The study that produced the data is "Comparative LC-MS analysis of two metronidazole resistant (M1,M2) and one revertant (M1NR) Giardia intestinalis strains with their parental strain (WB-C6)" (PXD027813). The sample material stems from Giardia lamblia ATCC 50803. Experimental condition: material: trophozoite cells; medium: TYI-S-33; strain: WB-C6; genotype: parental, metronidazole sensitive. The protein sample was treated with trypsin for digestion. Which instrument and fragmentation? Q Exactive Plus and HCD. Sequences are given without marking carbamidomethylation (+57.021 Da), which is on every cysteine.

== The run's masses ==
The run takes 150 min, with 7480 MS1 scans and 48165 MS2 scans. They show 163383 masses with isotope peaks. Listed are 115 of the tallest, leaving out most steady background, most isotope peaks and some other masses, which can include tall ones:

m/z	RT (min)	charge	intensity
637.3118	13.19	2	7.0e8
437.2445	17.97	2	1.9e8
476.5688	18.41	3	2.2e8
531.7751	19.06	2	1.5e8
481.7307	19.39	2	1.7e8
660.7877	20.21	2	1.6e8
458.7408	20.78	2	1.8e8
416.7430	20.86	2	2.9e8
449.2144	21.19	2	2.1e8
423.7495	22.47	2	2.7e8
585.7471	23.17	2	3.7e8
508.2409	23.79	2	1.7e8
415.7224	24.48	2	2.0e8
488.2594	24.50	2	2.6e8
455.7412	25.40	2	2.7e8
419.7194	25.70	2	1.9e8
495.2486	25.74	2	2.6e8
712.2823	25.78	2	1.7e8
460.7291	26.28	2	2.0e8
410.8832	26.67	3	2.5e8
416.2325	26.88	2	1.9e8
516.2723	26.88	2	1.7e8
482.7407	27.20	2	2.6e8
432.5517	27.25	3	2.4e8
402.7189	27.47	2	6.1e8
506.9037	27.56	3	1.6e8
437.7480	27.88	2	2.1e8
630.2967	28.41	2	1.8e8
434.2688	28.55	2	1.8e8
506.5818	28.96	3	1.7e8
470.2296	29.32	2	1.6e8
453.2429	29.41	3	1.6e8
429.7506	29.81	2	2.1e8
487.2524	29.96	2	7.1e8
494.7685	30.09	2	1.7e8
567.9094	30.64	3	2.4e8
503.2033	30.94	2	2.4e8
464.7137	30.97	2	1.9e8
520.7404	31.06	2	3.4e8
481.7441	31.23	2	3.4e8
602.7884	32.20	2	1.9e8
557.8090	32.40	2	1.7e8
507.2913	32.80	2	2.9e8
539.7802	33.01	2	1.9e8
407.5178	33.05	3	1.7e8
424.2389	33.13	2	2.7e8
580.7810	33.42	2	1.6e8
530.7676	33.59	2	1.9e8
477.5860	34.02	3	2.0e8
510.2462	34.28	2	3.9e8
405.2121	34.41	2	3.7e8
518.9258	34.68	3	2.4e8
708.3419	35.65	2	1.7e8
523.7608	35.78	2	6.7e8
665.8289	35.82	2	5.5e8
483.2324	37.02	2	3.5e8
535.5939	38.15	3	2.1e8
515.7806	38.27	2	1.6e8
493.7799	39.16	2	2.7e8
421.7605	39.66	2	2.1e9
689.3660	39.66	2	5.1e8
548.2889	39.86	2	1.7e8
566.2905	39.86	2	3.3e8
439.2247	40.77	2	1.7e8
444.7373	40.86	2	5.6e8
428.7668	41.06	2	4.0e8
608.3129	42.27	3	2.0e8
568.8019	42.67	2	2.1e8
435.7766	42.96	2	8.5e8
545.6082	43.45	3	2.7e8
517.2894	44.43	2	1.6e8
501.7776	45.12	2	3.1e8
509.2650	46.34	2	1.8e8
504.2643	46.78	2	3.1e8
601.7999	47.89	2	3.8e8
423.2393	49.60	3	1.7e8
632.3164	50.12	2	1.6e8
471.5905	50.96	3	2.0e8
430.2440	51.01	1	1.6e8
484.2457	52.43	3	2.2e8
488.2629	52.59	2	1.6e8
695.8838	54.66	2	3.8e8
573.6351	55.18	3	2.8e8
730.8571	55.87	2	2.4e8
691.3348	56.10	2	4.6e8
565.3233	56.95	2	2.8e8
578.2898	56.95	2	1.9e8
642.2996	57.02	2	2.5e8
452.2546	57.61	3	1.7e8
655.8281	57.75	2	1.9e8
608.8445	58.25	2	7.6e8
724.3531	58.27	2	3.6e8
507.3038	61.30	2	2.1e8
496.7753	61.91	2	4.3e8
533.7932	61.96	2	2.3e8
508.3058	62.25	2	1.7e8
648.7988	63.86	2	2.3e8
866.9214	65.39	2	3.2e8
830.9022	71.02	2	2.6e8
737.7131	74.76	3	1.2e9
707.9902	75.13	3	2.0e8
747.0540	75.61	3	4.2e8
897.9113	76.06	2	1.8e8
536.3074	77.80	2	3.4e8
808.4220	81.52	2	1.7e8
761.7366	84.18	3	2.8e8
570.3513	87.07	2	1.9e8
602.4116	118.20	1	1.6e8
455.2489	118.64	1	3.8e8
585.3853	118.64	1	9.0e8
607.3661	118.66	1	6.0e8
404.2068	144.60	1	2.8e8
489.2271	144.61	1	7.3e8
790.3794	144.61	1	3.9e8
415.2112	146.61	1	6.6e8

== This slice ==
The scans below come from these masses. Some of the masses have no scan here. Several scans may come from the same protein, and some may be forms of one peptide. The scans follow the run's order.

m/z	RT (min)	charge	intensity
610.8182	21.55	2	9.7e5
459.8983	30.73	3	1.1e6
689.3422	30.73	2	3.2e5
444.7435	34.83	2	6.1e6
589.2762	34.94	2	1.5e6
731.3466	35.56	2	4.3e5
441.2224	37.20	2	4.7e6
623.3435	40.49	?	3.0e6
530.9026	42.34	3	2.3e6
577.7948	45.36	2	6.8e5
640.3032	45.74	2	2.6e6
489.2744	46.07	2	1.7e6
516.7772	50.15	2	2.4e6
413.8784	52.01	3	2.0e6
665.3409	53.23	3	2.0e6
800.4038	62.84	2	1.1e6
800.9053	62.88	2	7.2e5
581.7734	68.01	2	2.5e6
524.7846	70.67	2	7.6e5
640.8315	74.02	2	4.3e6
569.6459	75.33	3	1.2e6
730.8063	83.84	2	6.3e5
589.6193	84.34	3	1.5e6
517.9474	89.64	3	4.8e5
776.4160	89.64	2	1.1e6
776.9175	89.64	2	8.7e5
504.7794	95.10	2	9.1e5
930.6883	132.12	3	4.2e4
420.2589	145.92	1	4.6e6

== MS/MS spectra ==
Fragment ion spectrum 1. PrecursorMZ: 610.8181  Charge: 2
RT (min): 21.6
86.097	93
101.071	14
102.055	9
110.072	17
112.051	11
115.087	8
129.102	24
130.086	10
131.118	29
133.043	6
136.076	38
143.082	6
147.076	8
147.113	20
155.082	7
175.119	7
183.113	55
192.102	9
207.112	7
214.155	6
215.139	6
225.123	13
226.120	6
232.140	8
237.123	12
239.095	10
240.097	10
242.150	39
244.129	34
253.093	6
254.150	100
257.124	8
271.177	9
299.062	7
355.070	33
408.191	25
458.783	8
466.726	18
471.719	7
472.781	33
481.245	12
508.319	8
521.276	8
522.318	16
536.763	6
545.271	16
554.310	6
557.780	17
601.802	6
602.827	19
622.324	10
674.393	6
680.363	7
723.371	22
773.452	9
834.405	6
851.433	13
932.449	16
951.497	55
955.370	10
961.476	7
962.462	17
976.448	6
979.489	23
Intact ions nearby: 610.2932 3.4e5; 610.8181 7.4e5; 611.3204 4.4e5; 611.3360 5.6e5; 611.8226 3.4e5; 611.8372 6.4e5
ID: IQQQTTICTK (confidence 0.99)
Source protein: Calcineurin-like phosphoesterase (GL50803_0016894, A8BG44)
Labelled peaks: 86.097: imm L/I; 242.150: b2; 408.191: y3; 129.102: y1-H2O; 979.489: y8; 723.371: y6; 147.113: y1; 962.462: y8-NH3; 545.271: y9-H2O²⁺; 101.071: imm Q; 851.433: y7; 225.123: b2-NH3; 481.245: b4-NH3; 622.324: y5; 130.086: y1-NH3; 521.276: y4; 961.476: y8-H2O; 214.155: a2; 834.405: y7-NH3; 133.043: imm C(cam)

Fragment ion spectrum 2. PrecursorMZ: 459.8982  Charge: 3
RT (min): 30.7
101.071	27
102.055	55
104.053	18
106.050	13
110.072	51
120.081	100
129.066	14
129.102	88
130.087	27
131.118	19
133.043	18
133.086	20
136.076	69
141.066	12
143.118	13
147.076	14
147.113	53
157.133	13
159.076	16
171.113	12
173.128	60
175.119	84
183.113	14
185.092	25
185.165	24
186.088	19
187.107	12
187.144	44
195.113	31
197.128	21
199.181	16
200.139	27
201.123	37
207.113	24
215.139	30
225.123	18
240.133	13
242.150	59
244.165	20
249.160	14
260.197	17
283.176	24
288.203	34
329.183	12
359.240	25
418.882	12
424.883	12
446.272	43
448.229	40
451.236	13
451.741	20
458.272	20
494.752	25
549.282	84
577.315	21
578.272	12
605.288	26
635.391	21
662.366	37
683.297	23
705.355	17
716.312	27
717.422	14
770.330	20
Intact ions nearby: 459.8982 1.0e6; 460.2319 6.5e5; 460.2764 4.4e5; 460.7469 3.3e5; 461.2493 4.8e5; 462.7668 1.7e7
ID: KGSEEGQLTCLR (confidence 0.90)
Source protein: glutamate--tRNA ligase (GL50803_0086681, A8BEZ0)
Labelled peaks: 549.282: y4; 175.119: y1; 102.055: imm E; 448.229: y3; 662.366: y5; 288.203: y2; 101.071: imm Q; 133.043: imm C(cam)

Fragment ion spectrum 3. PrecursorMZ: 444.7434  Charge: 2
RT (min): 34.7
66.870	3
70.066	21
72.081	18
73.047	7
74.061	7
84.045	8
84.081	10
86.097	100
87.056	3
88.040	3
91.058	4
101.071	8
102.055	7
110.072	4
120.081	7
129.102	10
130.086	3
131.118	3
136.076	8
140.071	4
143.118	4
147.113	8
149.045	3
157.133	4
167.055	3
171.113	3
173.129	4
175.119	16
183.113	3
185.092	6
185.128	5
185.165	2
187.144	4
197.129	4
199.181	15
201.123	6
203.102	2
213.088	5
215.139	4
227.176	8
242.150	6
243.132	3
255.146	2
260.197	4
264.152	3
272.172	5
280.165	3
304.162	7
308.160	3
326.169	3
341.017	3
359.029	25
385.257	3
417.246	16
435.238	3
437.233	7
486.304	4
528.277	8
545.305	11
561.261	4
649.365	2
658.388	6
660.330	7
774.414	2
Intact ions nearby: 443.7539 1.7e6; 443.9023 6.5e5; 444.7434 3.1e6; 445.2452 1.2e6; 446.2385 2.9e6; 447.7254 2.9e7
ID: ETLQLER (confidence 0.90)
Source protein: glutamate--tRNA ligase (GL50803_0086681, A8BEZ0)
Labelled peaks: 86.097: imm L/I; 175.119: y1; 417.246: y3; 545.305: y4; 101.071: imm Q; 84.045: imm E-H2O; 528.277: y4-NH3; 102.055: a1; 304.162: y2; 74.061: imm T; 658.388: y5; 213.088: b2-H2O; 264.152: y4-H2O²⁺; 326.169: b3-H2O; 203.102: a2

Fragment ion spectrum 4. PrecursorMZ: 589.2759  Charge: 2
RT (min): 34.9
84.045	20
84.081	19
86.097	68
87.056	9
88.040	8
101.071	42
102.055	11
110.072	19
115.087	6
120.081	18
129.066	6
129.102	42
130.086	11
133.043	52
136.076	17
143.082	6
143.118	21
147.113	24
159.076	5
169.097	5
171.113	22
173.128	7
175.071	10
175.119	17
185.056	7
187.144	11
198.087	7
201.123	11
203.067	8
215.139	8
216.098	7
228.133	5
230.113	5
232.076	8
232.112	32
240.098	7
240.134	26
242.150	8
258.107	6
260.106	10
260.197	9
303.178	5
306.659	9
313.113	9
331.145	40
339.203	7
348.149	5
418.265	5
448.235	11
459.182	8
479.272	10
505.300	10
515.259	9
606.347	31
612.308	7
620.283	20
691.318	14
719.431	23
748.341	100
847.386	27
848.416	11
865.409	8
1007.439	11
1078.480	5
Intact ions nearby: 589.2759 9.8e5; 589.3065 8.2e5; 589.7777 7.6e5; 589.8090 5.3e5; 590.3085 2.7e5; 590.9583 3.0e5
ID: VACVGAGDCLR (confidence 0.99)
Source protein: Adenylate kinase/UMP-CMP kinase (GL50803_0090402, A8B700)
Labelled peaks: 748.341: y7; 86.097: imm L/I; 133.043: imm C(cam); 331.145: b3; 171.113: b2; 143.118: a2; 620.283: y5; 175.119: y1; 691.318: y6; 1007.439: y9; 448.235: y3; 88.040: imm D; 228.133: VGA internal; 1078.480: y10

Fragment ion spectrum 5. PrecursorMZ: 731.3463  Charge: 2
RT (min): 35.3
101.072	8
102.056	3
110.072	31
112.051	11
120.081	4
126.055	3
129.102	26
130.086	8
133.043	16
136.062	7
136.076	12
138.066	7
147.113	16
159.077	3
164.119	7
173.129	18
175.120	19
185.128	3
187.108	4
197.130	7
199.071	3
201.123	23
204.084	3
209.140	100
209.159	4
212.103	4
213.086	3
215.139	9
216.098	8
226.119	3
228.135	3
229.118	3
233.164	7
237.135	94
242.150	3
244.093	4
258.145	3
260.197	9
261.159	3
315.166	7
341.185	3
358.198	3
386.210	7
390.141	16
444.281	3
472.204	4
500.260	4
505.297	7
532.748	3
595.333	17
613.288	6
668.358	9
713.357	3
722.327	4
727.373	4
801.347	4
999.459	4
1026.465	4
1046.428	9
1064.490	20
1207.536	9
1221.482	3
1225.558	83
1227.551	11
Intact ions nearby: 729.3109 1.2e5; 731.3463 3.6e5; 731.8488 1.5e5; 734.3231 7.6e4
ID: HVPEDTDYSGTLK (confidence 0.99)
Source protein: glutamate--tRNA ligase (GL50803_0086681, A8BEZ0)
Labelled peaks: 209.140: a2; 237.135: b2; 1225.558: y11; 110.072: imm H; 129.102: y1-H2O; 147.113: y1; 136.076: imm Y; 260.197: y2; 668.358: y6; 1207.536: y11-H2O; 215.139: TL internal; 130.086: y1-NH3; 505.297: y5; 197.130: VP internal; 613.288: y11²⁺; 999.459: y9; 102.056: imm E; 159.077: GT internal

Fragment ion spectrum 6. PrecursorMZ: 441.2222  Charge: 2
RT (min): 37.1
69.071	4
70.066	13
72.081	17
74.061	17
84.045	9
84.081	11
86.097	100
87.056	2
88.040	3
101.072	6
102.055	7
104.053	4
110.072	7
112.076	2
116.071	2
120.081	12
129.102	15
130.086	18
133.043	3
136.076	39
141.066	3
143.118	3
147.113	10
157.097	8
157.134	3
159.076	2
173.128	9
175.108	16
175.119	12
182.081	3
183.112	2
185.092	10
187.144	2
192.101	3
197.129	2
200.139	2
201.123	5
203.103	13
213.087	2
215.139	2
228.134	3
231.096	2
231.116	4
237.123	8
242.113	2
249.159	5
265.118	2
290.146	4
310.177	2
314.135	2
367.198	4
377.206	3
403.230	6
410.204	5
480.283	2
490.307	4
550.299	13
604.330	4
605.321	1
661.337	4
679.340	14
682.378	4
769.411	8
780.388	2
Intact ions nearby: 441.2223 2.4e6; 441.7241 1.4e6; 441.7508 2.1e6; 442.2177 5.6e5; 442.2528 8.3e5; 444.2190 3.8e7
ID: TTEFLDR (confidence 0.99)
Source protein: glutamate--tRNA ligase (GL50803_0086681, A8BEZ0)
Labelled peaks: 86.097: imm L/I; 74.061: a1; 175.108: a2; 679.340: y5; 203.103: b2; 550.299: y4; 120.081: imm F; 175.119: y1; 185.092: b2-H2O; 84.045: imm E-H2O; 102.055: imm E; 403.230: y3; 661.337: y5-H2O; 290.146: y2; 88.040: imm D; 231.096: TE internal; 213.087: TE-H2O internal; 314.135: b3-H2O; 780.388: y6

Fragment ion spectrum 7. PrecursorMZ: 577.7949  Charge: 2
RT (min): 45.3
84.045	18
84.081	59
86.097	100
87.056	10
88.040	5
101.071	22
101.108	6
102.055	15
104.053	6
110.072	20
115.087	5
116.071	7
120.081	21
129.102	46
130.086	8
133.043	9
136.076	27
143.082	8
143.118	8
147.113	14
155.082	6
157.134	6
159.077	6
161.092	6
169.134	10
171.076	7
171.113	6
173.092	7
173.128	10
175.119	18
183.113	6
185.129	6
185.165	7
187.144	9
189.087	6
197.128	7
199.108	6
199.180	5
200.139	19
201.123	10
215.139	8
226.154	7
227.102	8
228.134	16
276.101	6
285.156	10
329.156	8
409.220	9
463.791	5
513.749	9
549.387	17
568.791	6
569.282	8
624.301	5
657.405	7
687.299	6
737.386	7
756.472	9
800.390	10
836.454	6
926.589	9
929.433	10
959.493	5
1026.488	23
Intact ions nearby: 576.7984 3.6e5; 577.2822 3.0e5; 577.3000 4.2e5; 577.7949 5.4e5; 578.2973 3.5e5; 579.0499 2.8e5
ID: KPELYDFSR (confidence 0.99)
Source protein: glutamate--tRNA ligase (GL50803_0086681, A8BEZ0)
Labelled peaks: 86.097: imm L/I; 84.081: imm K-NH3; 136.076: imm Y; 1026.488: y8; 120.081: imm F; 84.045: imm E-H2O; 175.119: y1; 102.055: imm E; 800.390: y6; 929.433: y7; 409.220: y3; 513.749: y8²⁺; 569.282: precursor-NH3²⁺; 226.154: b2; 101.108: a1; 687.299: y5; 568.791: precursor-H2O²⁺; 88.040: imm D

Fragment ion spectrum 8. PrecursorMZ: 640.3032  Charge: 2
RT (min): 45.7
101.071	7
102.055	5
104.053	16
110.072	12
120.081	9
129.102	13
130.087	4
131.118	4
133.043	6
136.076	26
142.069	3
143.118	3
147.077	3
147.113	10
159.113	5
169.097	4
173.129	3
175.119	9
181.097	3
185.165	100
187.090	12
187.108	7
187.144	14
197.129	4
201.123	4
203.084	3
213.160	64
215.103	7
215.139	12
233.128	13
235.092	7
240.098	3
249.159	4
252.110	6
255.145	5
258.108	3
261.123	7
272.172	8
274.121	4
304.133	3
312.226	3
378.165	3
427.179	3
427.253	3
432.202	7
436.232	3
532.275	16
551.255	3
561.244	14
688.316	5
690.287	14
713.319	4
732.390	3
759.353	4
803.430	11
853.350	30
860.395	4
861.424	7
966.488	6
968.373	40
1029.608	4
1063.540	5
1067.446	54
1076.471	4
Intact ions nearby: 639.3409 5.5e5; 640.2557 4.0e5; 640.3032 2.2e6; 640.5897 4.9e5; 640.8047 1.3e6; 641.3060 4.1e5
ID: VIVDYEECPR (confidence 0.99)
Source protein: Calcineurin-like phosphoesterase (GL50803_0016894, A8BG44)
Labelled peaks: 185.165: a2; 213.160: b2; 1067.446: y8; 968.373: y7; 853.350: y6; 136.076: imm Y; 690.287: y5; 561.244: y4; 175.119: y1; 272.172: y2; 187.108: VD-CO internal; 432.202: y3; 215.103: VD internal; 133.043: imm C(cam); 102.055: imm E; 255.145: y2-NH3; 312.226: b3; 427.179: y6²⁺; 427.253: b4; 378.165: VDY internal

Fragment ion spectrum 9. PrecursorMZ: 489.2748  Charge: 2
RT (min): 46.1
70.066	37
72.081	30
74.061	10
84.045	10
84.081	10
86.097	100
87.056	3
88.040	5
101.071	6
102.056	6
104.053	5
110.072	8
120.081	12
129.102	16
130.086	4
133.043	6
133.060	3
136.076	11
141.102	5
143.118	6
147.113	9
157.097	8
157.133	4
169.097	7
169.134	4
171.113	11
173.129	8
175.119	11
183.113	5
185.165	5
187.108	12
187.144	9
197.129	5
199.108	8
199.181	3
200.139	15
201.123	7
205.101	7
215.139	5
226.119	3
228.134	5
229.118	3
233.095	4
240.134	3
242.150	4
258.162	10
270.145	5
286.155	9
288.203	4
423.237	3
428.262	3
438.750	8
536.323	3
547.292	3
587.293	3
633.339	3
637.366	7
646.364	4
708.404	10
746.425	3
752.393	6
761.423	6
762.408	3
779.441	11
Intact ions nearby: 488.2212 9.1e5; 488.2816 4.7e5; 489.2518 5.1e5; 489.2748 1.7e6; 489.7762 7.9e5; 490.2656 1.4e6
ID: TPAATITFR (confidence 0.99)
Source protein: glutamate--tRNA ligase (GL50803_0086681, A8BEZ0)
Labelled peaks: 86.097: imm L/I; 70.066: imm P; 120.081: imm F; 779.441: y7; 175.119: y1; 171.113: a2; 74.061: a1; 708.404: y6; 187.144: TI-CO internal; 199.108: b2; 438.750: y8²⁺; 169.097: PA internal; 637.366: y5; 215.139: TI internal; 141.102: PA-CO internal; 197.129: TI-H2O internal; 270.145: b3; 242.150: a3; 536.323: y4; 240.134: PAA internal; 423.237: y3; 762.408: y7-NH3

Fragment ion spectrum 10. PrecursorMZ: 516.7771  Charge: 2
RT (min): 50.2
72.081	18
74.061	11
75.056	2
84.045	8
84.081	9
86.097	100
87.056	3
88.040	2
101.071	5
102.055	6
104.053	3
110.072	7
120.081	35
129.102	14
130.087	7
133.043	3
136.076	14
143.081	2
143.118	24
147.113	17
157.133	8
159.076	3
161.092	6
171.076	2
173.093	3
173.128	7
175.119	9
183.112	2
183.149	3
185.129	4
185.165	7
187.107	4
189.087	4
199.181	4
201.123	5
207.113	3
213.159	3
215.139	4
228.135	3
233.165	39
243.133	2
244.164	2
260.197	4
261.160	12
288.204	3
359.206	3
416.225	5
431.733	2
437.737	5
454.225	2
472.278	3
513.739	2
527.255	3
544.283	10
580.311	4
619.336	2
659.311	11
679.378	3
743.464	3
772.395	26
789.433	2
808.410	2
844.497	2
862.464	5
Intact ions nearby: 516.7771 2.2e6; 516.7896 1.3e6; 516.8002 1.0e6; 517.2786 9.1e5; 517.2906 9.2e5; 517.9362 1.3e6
ID: FILDQGPSR (confidence 0.95)
Source protein: glutamate--tRNA ligase (GL50803_0086681, A8BEZ0)
Labelled peaks: 86.097: imm L/I; 233.165: a2; 120.081: imm F; 772.395: y7; 261.160: b2; 659.311: y6; 544.283: y5; 175.119: y1; 84.045: imm Q-NH3; 101.071: imm Q; 416.225: y4; 359.206: y3; 527.255: y5-NH3; 88.040: imm D

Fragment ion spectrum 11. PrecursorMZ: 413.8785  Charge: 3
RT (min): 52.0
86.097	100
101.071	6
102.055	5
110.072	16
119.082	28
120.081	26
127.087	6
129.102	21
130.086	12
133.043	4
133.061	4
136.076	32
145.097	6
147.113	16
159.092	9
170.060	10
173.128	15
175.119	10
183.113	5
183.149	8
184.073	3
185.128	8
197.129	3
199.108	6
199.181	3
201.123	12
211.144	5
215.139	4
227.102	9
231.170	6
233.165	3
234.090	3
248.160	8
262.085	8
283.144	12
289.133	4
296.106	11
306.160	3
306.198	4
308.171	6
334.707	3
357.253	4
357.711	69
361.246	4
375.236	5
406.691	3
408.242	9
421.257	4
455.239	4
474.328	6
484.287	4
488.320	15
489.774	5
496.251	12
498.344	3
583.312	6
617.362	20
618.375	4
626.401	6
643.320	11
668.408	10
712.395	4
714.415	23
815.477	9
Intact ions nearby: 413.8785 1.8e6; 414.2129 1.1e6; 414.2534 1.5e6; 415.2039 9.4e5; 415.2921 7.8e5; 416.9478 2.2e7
ID: TCYFGHLITK (confidence 0.99)
Source protein: glutamate--tRNA ligase (GL50803_0086681, A8BEZ0)
Labelled peaks: 86.097: imm L/I; 136.076: imm Y; 120.081: imm F; 129.102: y1-H2O; 147.113: y1; 110.072: imm H; 130.086: y1-NH3; 668.408: y6; 815.477: y7; 408.242: y7²⁺; 248.160: y2; 262.085: b2; 308.171: GHL internal; 474.328: y4; 489.774: y8²⁺; 133.043: imm C(cam); 306.198: y5²⁺; 455.239: FGHL internal; 421.257: GHLI internal; 361.246: y3; 234.090: a2; 334.707: y6²⁺

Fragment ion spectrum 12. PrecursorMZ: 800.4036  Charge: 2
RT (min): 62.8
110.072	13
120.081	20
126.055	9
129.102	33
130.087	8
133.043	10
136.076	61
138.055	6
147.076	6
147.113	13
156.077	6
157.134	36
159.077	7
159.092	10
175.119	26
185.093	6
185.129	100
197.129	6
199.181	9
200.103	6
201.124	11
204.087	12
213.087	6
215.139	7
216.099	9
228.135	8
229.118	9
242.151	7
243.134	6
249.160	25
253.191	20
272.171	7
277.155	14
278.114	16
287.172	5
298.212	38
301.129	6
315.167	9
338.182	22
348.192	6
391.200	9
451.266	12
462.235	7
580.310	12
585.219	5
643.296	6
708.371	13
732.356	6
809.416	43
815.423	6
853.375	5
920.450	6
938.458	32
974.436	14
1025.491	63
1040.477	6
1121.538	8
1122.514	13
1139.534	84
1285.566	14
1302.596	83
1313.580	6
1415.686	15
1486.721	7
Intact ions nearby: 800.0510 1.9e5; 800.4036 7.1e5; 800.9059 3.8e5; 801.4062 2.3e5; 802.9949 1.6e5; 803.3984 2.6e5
ID: IAIYNSETQEIYR (confidence 0.99)
Source protein: Adenylate kinase/UMP-CMP kinase (GL50803_0090402, A8B700)
Labelled peaks: 185.129: b2; 1139.534: y9; 1302.596: y10; 1025.491: y8; 136.076: imm Y; 809.416: y6; 298.212: b3; 157.134: a2; 938.458: y7; 175.119: y1; 249.160: IY-CO internal; 338.182: y2; 278.114: YN internal; 1415.686: y11; 1285.566: y10-NH3; 277.155: IY internal; 1122.514: y9-NH3; 708.371: y5; 580.310: y4; 451.266: y3; 391.200: IYN internal; 462.235: AIYN internal; 215.139: EI-CO internal; 1486.721: y12; 243.134: EI internal; 643.296: y10-NH3²⁺; 348.192: AIY internal; 920.450: y7-H2O

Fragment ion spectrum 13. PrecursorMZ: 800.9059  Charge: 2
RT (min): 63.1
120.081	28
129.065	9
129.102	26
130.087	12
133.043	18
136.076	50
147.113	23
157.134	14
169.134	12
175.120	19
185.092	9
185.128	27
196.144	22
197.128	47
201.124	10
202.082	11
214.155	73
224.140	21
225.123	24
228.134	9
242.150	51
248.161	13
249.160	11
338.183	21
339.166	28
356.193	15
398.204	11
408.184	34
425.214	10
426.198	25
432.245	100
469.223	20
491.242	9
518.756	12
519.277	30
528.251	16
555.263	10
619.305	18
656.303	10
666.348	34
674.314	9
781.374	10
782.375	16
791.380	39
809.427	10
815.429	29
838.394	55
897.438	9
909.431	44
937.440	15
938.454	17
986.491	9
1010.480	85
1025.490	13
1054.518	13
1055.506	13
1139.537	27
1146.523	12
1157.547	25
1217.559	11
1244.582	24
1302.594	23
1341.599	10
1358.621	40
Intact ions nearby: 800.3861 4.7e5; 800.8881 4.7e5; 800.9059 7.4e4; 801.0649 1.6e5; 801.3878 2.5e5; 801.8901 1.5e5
ID: IAIYNSETQEIYR via the M+1 peak (confidence 0.99)
Source protein: Adenylate kinase/UMP-CMP kinase (GL50803_0090402, A8B700)
Labelled peaks: 136.076: imm Y; 791.380: b7; 185.128: b2; 1139.537: y9; 1302.594: y10; 338.183: y2; 175.120: y1; 938.454: y7; 157.134: a2; 1025.490: y8; 809.427: y6

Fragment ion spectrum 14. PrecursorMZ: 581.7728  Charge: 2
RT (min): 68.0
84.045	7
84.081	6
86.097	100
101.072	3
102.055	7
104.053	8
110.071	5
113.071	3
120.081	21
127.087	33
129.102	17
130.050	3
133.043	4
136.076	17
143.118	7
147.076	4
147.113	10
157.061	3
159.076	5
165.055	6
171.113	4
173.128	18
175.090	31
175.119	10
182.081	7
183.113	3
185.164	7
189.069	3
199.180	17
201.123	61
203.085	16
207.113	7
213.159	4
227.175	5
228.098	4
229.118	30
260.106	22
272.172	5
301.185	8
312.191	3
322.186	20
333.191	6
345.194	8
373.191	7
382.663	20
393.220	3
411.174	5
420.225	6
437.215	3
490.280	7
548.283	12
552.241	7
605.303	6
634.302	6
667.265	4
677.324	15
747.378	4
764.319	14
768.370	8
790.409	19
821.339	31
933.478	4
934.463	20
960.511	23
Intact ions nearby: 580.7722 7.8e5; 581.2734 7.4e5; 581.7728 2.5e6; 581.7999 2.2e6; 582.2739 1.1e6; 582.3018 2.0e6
ID: DILGPDDDFR (confidence 0.99)
Source protein: glutamate--tRNA ligase (GL50803_0086681, A8BEZ0)
Labelled peaks: 86.097: imm L/I; 201.123: a2; 821.339: y7; 229.118: b2; 120.081: imm F; 322.186: y2; 382.663: y6²⁺; 199.180: IL-CO internal; 764.319: y6; 175.119: y1; 143.118: LG-CO internal; 552.241: y4; 227.175: IL internal; 411.174: y7²⁺; 171.113: LG internal; 667.265: y5; 437.215: y3
Probably co-isolated: AMGLIEGASWK [z=2] - 147.113: y1; 203.085: b2; 260.106: b3; 333.191: y2; 373.191: b4; 420.225: y3; 548.283: y5; 677.324: y6; 790.409: y7; 960.511: y9

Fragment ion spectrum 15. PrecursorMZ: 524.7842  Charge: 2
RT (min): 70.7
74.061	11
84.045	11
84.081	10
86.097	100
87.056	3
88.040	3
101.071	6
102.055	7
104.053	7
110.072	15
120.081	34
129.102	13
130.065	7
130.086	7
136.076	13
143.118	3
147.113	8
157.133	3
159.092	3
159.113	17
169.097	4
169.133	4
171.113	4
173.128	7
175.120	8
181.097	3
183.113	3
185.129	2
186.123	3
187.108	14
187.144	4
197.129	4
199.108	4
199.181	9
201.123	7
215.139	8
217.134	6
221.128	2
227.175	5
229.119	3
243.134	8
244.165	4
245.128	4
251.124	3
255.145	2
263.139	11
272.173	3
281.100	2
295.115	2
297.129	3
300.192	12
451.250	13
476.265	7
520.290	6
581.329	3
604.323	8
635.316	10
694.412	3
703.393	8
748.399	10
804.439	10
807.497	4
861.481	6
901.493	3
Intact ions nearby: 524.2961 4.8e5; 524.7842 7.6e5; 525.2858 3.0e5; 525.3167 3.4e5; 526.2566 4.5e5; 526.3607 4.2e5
ID: FPTVQGLMR (confidence 0.99)
Source protein: glutamate--tRNA ligase (GL50803_0086681, A8BEZ0)
Labelled peaks: 86.097: imm L/I; 120.081: imm F; 451.250: y8²⁺; 74.061: imm T; 84.045: imm Q-NH3; 804.439: y7; 703.393: y6; 604.323: y5; 175.120: y1; 476.265: y4; 104.053: imm M; 101.071: imm Q; 217.134: a2; 245.128: b2; 901.493: y8
Probably co-isolated: SVILDFTPR [z=2] - 187.108: b2; 272.173: y2; 300.192: b3; 520.290: y4; 635.316: y5; 748.399: y6; 861.481: y7

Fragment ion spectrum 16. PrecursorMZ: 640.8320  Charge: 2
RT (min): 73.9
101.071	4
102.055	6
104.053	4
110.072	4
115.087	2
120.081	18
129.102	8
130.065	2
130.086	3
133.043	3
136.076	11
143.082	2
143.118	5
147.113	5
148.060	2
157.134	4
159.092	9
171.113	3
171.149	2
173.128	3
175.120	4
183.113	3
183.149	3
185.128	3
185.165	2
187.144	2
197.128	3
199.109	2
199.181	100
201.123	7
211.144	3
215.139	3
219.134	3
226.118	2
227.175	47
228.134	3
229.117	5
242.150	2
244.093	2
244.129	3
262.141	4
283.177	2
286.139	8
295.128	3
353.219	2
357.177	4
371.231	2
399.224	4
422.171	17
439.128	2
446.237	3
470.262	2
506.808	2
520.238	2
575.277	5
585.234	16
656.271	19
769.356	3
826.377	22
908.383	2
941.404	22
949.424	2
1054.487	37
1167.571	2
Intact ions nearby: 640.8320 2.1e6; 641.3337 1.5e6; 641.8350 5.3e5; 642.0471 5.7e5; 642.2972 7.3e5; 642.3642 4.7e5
ID: LILDGLAYCDK (confidence 0.99)
Source protein: glutamate--tRNA ligase (GL50803_0086681, A8BEZ0)
Labelled peaks: 199.181: a2; 227.175: b2; 1054.487: y9; 826.377: y7; 941.404: y8; 656.271: y5; 422.171: y3; 585.234: y4; 136.076: imm Y; 286.139: LDG internal; 129.102: y1-H2O; 201.123: LD-CO internal; 147.113: y1; 143.118: GL-CO internal; 229.117: LD internal; 357.177: DGLA internal; 399.224: ILDG internal; 262.141: y2; 157.134: LA-CO internal; 769.356: y6; 133.043: imm C(cam); 171.113: GL internal; 244.129: y2-H2O; 185.128: LA internal; 130.086: y1-NH3; 1167.571: y10; 242.150: GLA internal; 439.128: YCD internal

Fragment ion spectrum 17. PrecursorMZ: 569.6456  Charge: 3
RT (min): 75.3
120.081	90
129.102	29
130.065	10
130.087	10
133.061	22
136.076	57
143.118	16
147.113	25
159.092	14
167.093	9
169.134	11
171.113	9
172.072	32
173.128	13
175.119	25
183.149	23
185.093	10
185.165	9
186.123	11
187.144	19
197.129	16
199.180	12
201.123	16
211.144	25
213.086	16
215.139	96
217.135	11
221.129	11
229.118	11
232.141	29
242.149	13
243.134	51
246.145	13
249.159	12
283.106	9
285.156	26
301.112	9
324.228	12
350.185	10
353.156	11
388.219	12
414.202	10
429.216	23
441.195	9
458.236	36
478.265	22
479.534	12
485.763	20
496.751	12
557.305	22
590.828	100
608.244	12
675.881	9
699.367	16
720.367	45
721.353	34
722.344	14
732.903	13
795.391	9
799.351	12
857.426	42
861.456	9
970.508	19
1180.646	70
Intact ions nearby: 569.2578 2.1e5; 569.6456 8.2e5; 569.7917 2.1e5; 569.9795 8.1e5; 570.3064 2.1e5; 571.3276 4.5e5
ID: LENGIPILHYVPEGR (confidence 0.99)
Source protein: glutamate--tRNA ligase (GL50803_0086681, A8BEZ0)
Labelled peaks: 590.828: y10²⁺; 215.139: a2; 1180.646: y10; 136.076: imm Y; 243.134: b2; 720.367: y6; 857.426: y7; 458.236: y4; 172.072: NG internal; 232.141: y2; 285.156: NGI internal; 211.144: IP internal; 175.119: y1; 183.149: IP-CO internal; 429.216: y7²⁺; 557.305: y5; 485.763: y8²⁺; 970.508: y8; 197.129: VP internal; 143.118: GI-CO internal; 732.903: y13²⁺; 324.228: IPI internal; 169.134: VP-CO internal; 414.202: b4; 171.113: GI internal; 675.881: y12²⁺

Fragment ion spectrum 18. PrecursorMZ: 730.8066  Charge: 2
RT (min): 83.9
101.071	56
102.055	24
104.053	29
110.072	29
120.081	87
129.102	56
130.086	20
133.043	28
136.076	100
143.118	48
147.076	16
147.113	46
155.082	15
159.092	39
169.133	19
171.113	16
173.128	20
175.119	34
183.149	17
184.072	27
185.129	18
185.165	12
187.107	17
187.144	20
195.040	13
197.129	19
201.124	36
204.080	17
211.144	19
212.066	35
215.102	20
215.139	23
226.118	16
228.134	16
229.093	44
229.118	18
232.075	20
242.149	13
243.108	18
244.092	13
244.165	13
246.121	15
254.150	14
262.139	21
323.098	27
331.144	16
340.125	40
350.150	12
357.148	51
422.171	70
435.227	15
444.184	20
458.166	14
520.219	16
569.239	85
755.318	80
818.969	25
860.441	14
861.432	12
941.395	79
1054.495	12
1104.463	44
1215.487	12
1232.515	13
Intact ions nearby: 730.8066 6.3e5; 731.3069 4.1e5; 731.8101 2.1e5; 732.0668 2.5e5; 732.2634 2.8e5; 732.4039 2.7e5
ID: NNQYWWFCDK (confidence 0.99)
Source protein: glutamate--tRNA ligase (GL50803_0086681, A8BEZ0)
Labelled peaks: 136.076: imm Y; 120.081: imm F; 569.239: y4; 755.318: y5; 941.395: y6; 422.171: y3; 101.071: imm Q; 129.102: y1-H2O; 357.148: b3; 147.113: y1; 1104.463: y7; 229.093: b2; 340.125: b3-NH3; 159.092: imm W; 212.066: b2-NH3; 133.043: imm C(cam); 262.139: y2; 130.086: y1-NH3; 243.108: NQ internal; 520.219: b4; 1232.515: y8; 350.150: YW internal; 1215.487: y8-NH3

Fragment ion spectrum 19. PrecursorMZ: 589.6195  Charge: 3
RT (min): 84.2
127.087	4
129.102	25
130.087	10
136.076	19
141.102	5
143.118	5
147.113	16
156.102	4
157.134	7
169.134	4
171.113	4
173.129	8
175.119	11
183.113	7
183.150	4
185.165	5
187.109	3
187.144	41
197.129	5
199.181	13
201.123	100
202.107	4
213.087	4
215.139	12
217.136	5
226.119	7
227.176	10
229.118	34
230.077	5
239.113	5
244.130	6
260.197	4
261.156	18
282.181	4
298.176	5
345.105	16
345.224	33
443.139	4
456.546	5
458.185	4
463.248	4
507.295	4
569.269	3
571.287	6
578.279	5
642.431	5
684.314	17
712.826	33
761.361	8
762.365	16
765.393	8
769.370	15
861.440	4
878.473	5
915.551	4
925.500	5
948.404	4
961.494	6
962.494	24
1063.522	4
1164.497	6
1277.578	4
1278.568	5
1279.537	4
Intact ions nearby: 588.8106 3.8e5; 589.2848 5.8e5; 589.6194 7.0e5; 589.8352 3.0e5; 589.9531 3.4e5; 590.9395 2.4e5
ID: DILGPDDDFRDFVNK via the M+1 peak (confidence 0.99)
Source protein: glutamate--tRNA ligase (GL50803_0086681, A8BEZ0)
Labelled peaks: 201.123: a2; 229.118: b2; 712.826: y12²⁺; 129.102: y1-H2O; 261.156: y2; 684.314: y11²⁺; 147.113: y1; 769.370: y13²⁺; 130.087: y1-NH3; 244.130: y2-NH3; 578.279: y9²⁺; 463.248: y7²⁺; 507.295: y4; 443.139: PDDD internal; 569.269: y9-H2O²⁺

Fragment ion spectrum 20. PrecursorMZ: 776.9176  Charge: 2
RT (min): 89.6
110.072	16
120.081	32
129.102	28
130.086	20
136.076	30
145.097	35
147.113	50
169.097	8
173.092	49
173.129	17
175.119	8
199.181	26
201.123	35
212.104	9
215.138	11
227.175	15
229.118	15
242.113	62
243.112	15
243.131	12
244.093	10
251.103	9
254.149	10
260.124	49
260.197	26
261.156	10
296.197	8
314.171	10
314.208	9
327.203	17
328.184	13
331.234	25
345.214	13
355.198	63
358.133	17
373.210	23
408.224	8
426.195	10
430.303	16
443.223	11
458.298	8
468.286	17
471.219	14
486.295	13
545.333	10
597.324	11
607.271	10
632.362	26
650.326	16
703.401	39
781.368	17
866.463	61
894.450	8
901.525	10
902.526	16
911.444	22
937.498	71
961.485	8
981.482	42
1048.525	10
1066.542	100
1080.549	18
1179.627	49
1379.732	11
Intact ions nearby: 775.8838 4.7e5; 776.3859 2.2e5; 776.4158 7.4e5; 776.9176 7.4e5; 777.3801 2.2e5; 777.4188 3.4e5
ID: TASLLEAYASDVALK via the M+1 peak (confidence 0.99)
Source protein: glutamate--tRNA ligase (GL50803_0086681, A8BEZ0)
Labelled peaks: 1066.542: y10; 937.498: y9; 355.198: b4-H2O; 242.113: b3-H2O; 866.463: y8; 147.113: y1; 173.092: b2; 260.124: b3; 1179.627: y11; 703.401: y7; 201.123: SL internal; 145.097: a2; 136.076: imm Y; 129.102: y1-H2O; 199.181: LL-CO internal; 260.197: y2; 632.362: y6; 331.234: y3; 373.210: b4; 130.086: y1-NH3; 173.129: SL-CO internal; 468.286: b5-H2O; 430.303: y4; 227.175: LL internal; 345.214: a4; 486.295: b5; 1379.732: y13; 597.324: b6-H2O; 545.333: y5; 1048.525: y10-H2O; 314.171: LEA internal; 314.208: y3-NH3; 458.298: a5

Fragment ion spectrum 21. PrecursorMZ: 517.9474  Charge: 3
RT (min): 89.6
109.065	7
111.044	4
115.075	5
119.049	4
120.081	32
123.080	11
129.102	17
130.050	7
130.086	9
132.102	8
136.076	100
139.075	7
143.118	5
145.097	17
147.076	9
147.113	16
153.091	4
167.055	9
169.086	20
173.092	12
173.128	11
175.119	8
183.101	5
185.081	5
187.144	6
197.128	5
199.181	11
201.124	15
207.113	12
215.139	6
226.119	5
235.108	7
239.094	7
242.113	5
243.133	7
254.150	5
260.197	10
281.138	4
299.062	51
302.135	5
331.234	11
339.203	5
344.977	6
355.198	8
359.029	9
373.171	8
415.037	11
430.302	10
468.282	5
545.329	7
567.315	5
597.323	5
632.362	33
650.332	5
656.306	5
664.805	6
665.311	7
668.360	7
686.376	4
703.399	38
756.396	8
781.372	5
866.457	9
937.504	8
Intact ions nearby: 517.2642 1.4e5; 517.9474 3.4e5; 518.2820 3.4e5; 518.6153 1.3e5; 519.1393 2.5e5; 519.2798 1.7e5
ID: TASLLEAYASDVALK (confidence 0.99)
Source protein: glutamate--tRNA ligase (GL50803_0086681, A8BEZ0)
Labelled peaks: 136.076: imm Y; 703.399: y7; 632.362: y6; 129.102: y1-H2O; 145.097: a2; 147.113: y1; 201.124: SL internal; 173.092: b2; 207.113: AY-CO internal; 331.234: y3; 173.128: SL-CO internal; 260.197: y2; 430.302: y4; 866.457: y8; 130.086: y1-NH3; 937.504: y9; 355.198: b4-H2O; 373.171: ASDV internal; 243.133: LE internal; 235.108: AY internal; 668.360: b7-H2O; 545.329: y5; 215.139: LE-CO internal; 242.113: b3-H2O; 597.323: b6-H2O; 468.282: b5-H2O; 302.135: SDV internal; 686.376: b7

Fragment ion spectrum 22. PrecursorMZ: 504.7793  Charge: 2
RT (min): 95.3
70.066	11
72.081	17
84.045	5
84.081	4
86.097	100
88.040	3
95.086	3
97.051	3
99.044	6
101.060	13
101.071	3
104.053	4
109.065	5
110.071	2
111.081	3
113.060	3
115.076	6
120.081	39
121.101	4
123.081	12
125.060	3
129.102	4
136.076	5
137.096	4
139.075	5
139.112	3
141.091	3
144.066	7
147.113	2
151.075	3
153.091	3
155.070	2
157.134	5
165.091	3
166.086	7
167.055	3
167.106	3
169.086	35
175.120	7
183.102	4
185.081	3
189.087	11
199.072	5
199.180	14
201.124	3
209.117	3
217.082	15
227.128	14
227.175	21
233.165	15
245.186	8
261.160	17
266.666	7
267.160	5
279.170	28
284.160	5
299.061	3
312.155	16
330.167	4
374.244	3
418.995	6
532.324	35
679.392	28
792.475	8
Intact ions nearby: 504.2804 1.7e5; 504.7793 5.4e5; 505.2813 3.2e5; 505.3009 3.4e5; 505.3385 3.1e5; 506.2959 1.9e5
ID: DTIFPLFR (confidence 0.90)
Source protein: Calcineurin-like phosphoesterase (GL50803_0016894, A8BG44)
Labelled peaks: 86.097: imm L/I; 120.081: imm F; 532.324: y4; 679.392: y5; 261.160: IF internal; 312.155: b3-H2O; 233.165: IF-CO internal; 217.082: b2; 70.066: imm P; 189.087: a2; 792.475: y6; 175.120: y1; 266.666: y4²⁺; 199.072: b2-H2O; 330.167: b3; 88.040: a1

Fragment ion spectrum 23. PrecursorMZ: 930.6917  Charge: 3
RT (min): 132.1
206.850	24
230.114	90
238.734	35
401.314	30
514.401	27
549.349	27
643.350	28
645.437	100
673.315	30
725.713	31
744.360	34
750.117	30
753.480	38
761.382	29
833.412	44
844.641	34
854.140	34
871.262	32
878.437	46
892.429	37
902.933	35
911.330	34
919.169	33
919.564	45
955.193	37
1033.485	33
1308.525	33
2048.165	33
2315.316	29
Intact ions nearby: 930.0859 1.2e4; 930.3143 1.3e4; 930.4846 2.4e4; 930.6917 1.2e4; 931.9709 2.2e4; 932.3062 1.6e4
ID: no peptide assigned

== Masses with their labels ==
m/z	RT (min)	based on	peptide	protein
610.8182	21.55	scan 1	IQQQTTICTK	Calcineurin-like phosphoesterase (A8BG44)
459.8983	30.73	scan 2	KGSEEGQLTCLR	glutamate--tRNA ligase (A8BEZ0)
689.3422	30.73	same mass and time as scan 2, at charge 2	KGSEEGQLTCLR	glutamate--tRNA ligase (A8BEZ0)
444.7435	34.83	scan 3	ETLQLER	glutamate--tRNA ligase (A8BEZ0)
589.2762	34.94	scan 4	VACVGAGDCLR	Adenylate kinase/UMP-CMP kinase (A8B700)
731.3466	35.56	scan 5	HVPEDTDYSGTLK	glutamate--tRNA ligase (A8BEZ0)
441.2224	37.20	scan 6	TTEFLDR	glutamate--tRNA ligase (A8BEZ0)
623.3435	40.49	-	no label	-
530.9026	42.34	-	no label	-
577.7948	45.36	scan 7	KPELYDFSR	glutamate--tRNA ligase (A8BEZ0)
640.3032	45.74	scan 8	VIVDYEECPR	Calcineurin-like phosphoesterase (A8BG44)
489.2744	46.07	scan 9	TPAATITFR	glutamate--tRNA ligase (A8BEZ0)
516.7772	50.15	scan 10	FILDQGPSR	glutamate--tRNA ligase (A8BEZ0)
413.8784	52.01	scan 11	TCYFGHLITK	glutamate--tRNA ligase (A8BEZ0)
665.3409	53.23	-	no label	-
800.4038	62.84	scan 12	IAIYNSETQEIYR	Adenylate kinase/UMP-CMP kinase (A8B700)
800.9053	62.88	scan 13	IAIYNSETQEIYR via the M+1 peak	Adenylate kinase/UMP-CMP kinase (A8B700)
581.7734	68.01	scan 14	DILGPDDDFR	glutamate--tRNA ligase (A8BEZ0)
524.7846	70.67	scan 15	FPTVQGLMR	glutamate--tRNA ligase (A8BEZ0)
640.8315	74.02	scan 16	LILDGLAYCDK	glutamate--tRNA ligase (A8BEZ0)
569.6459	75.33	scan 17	LENGIPILHYVPEGR	glutamate--tRNA ligase (A8BEZ0)
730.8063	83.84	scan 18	NNQYWWFCDK	glutamate--tRNA ligase (A8BEZ0)
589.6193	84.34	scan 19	DILGPDDDFRDFVNK via the M+1 peak	glutamate--tRNA ligase (A8BEZ0)
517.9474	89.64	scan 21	TASLLEAYASDVALK	glutamate--tRNA ligase (A8BEZ0)
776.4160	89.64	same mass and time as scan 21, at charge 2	TASLLEAYASDVALK	glutamate--tRNA ligase (A8BEZ0)
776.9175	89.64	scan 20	TASLLEAYASDVALK via the M+1 peak	glutamate--tRNA ligase (A8BEZ0)
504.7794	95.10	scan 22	DTIFPLFR	Calcineurin-like phosphoesterase (A8BG44)
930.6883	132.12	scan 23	no label	-
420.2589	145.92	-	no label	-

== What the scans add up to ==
- Scans 1, 8 and 22: 3 peptides of Calcineurin-like phosphoesterase (GL50803_0016894, A8BG44). These scans cover residues 56-63, 159-168 and 256-265 of its 504 residues.
- Scans 2, 3, 5, 6, 7, 9, 10, 11, 14, 15, 16, 17, 18, 19, 20 and 21: 15 peptides of glutamate--tRNA ligase (GL50803_0086681, A8BEZ0). These scans cover residues 8-16, 137-151, 269-279, 314-325, 383-399, 404-412, 442-450, 461-469, 587-599, 614-638, 660-666 and 675-689 of its 702 residues.
- Scans 4, 12 and 13: 2 peptides of Adenylate kinase/UMP-CMP kinase (GL50803_0090402, A8B700). These scans cover residues 28-38 and 145-157 of its 190 residues.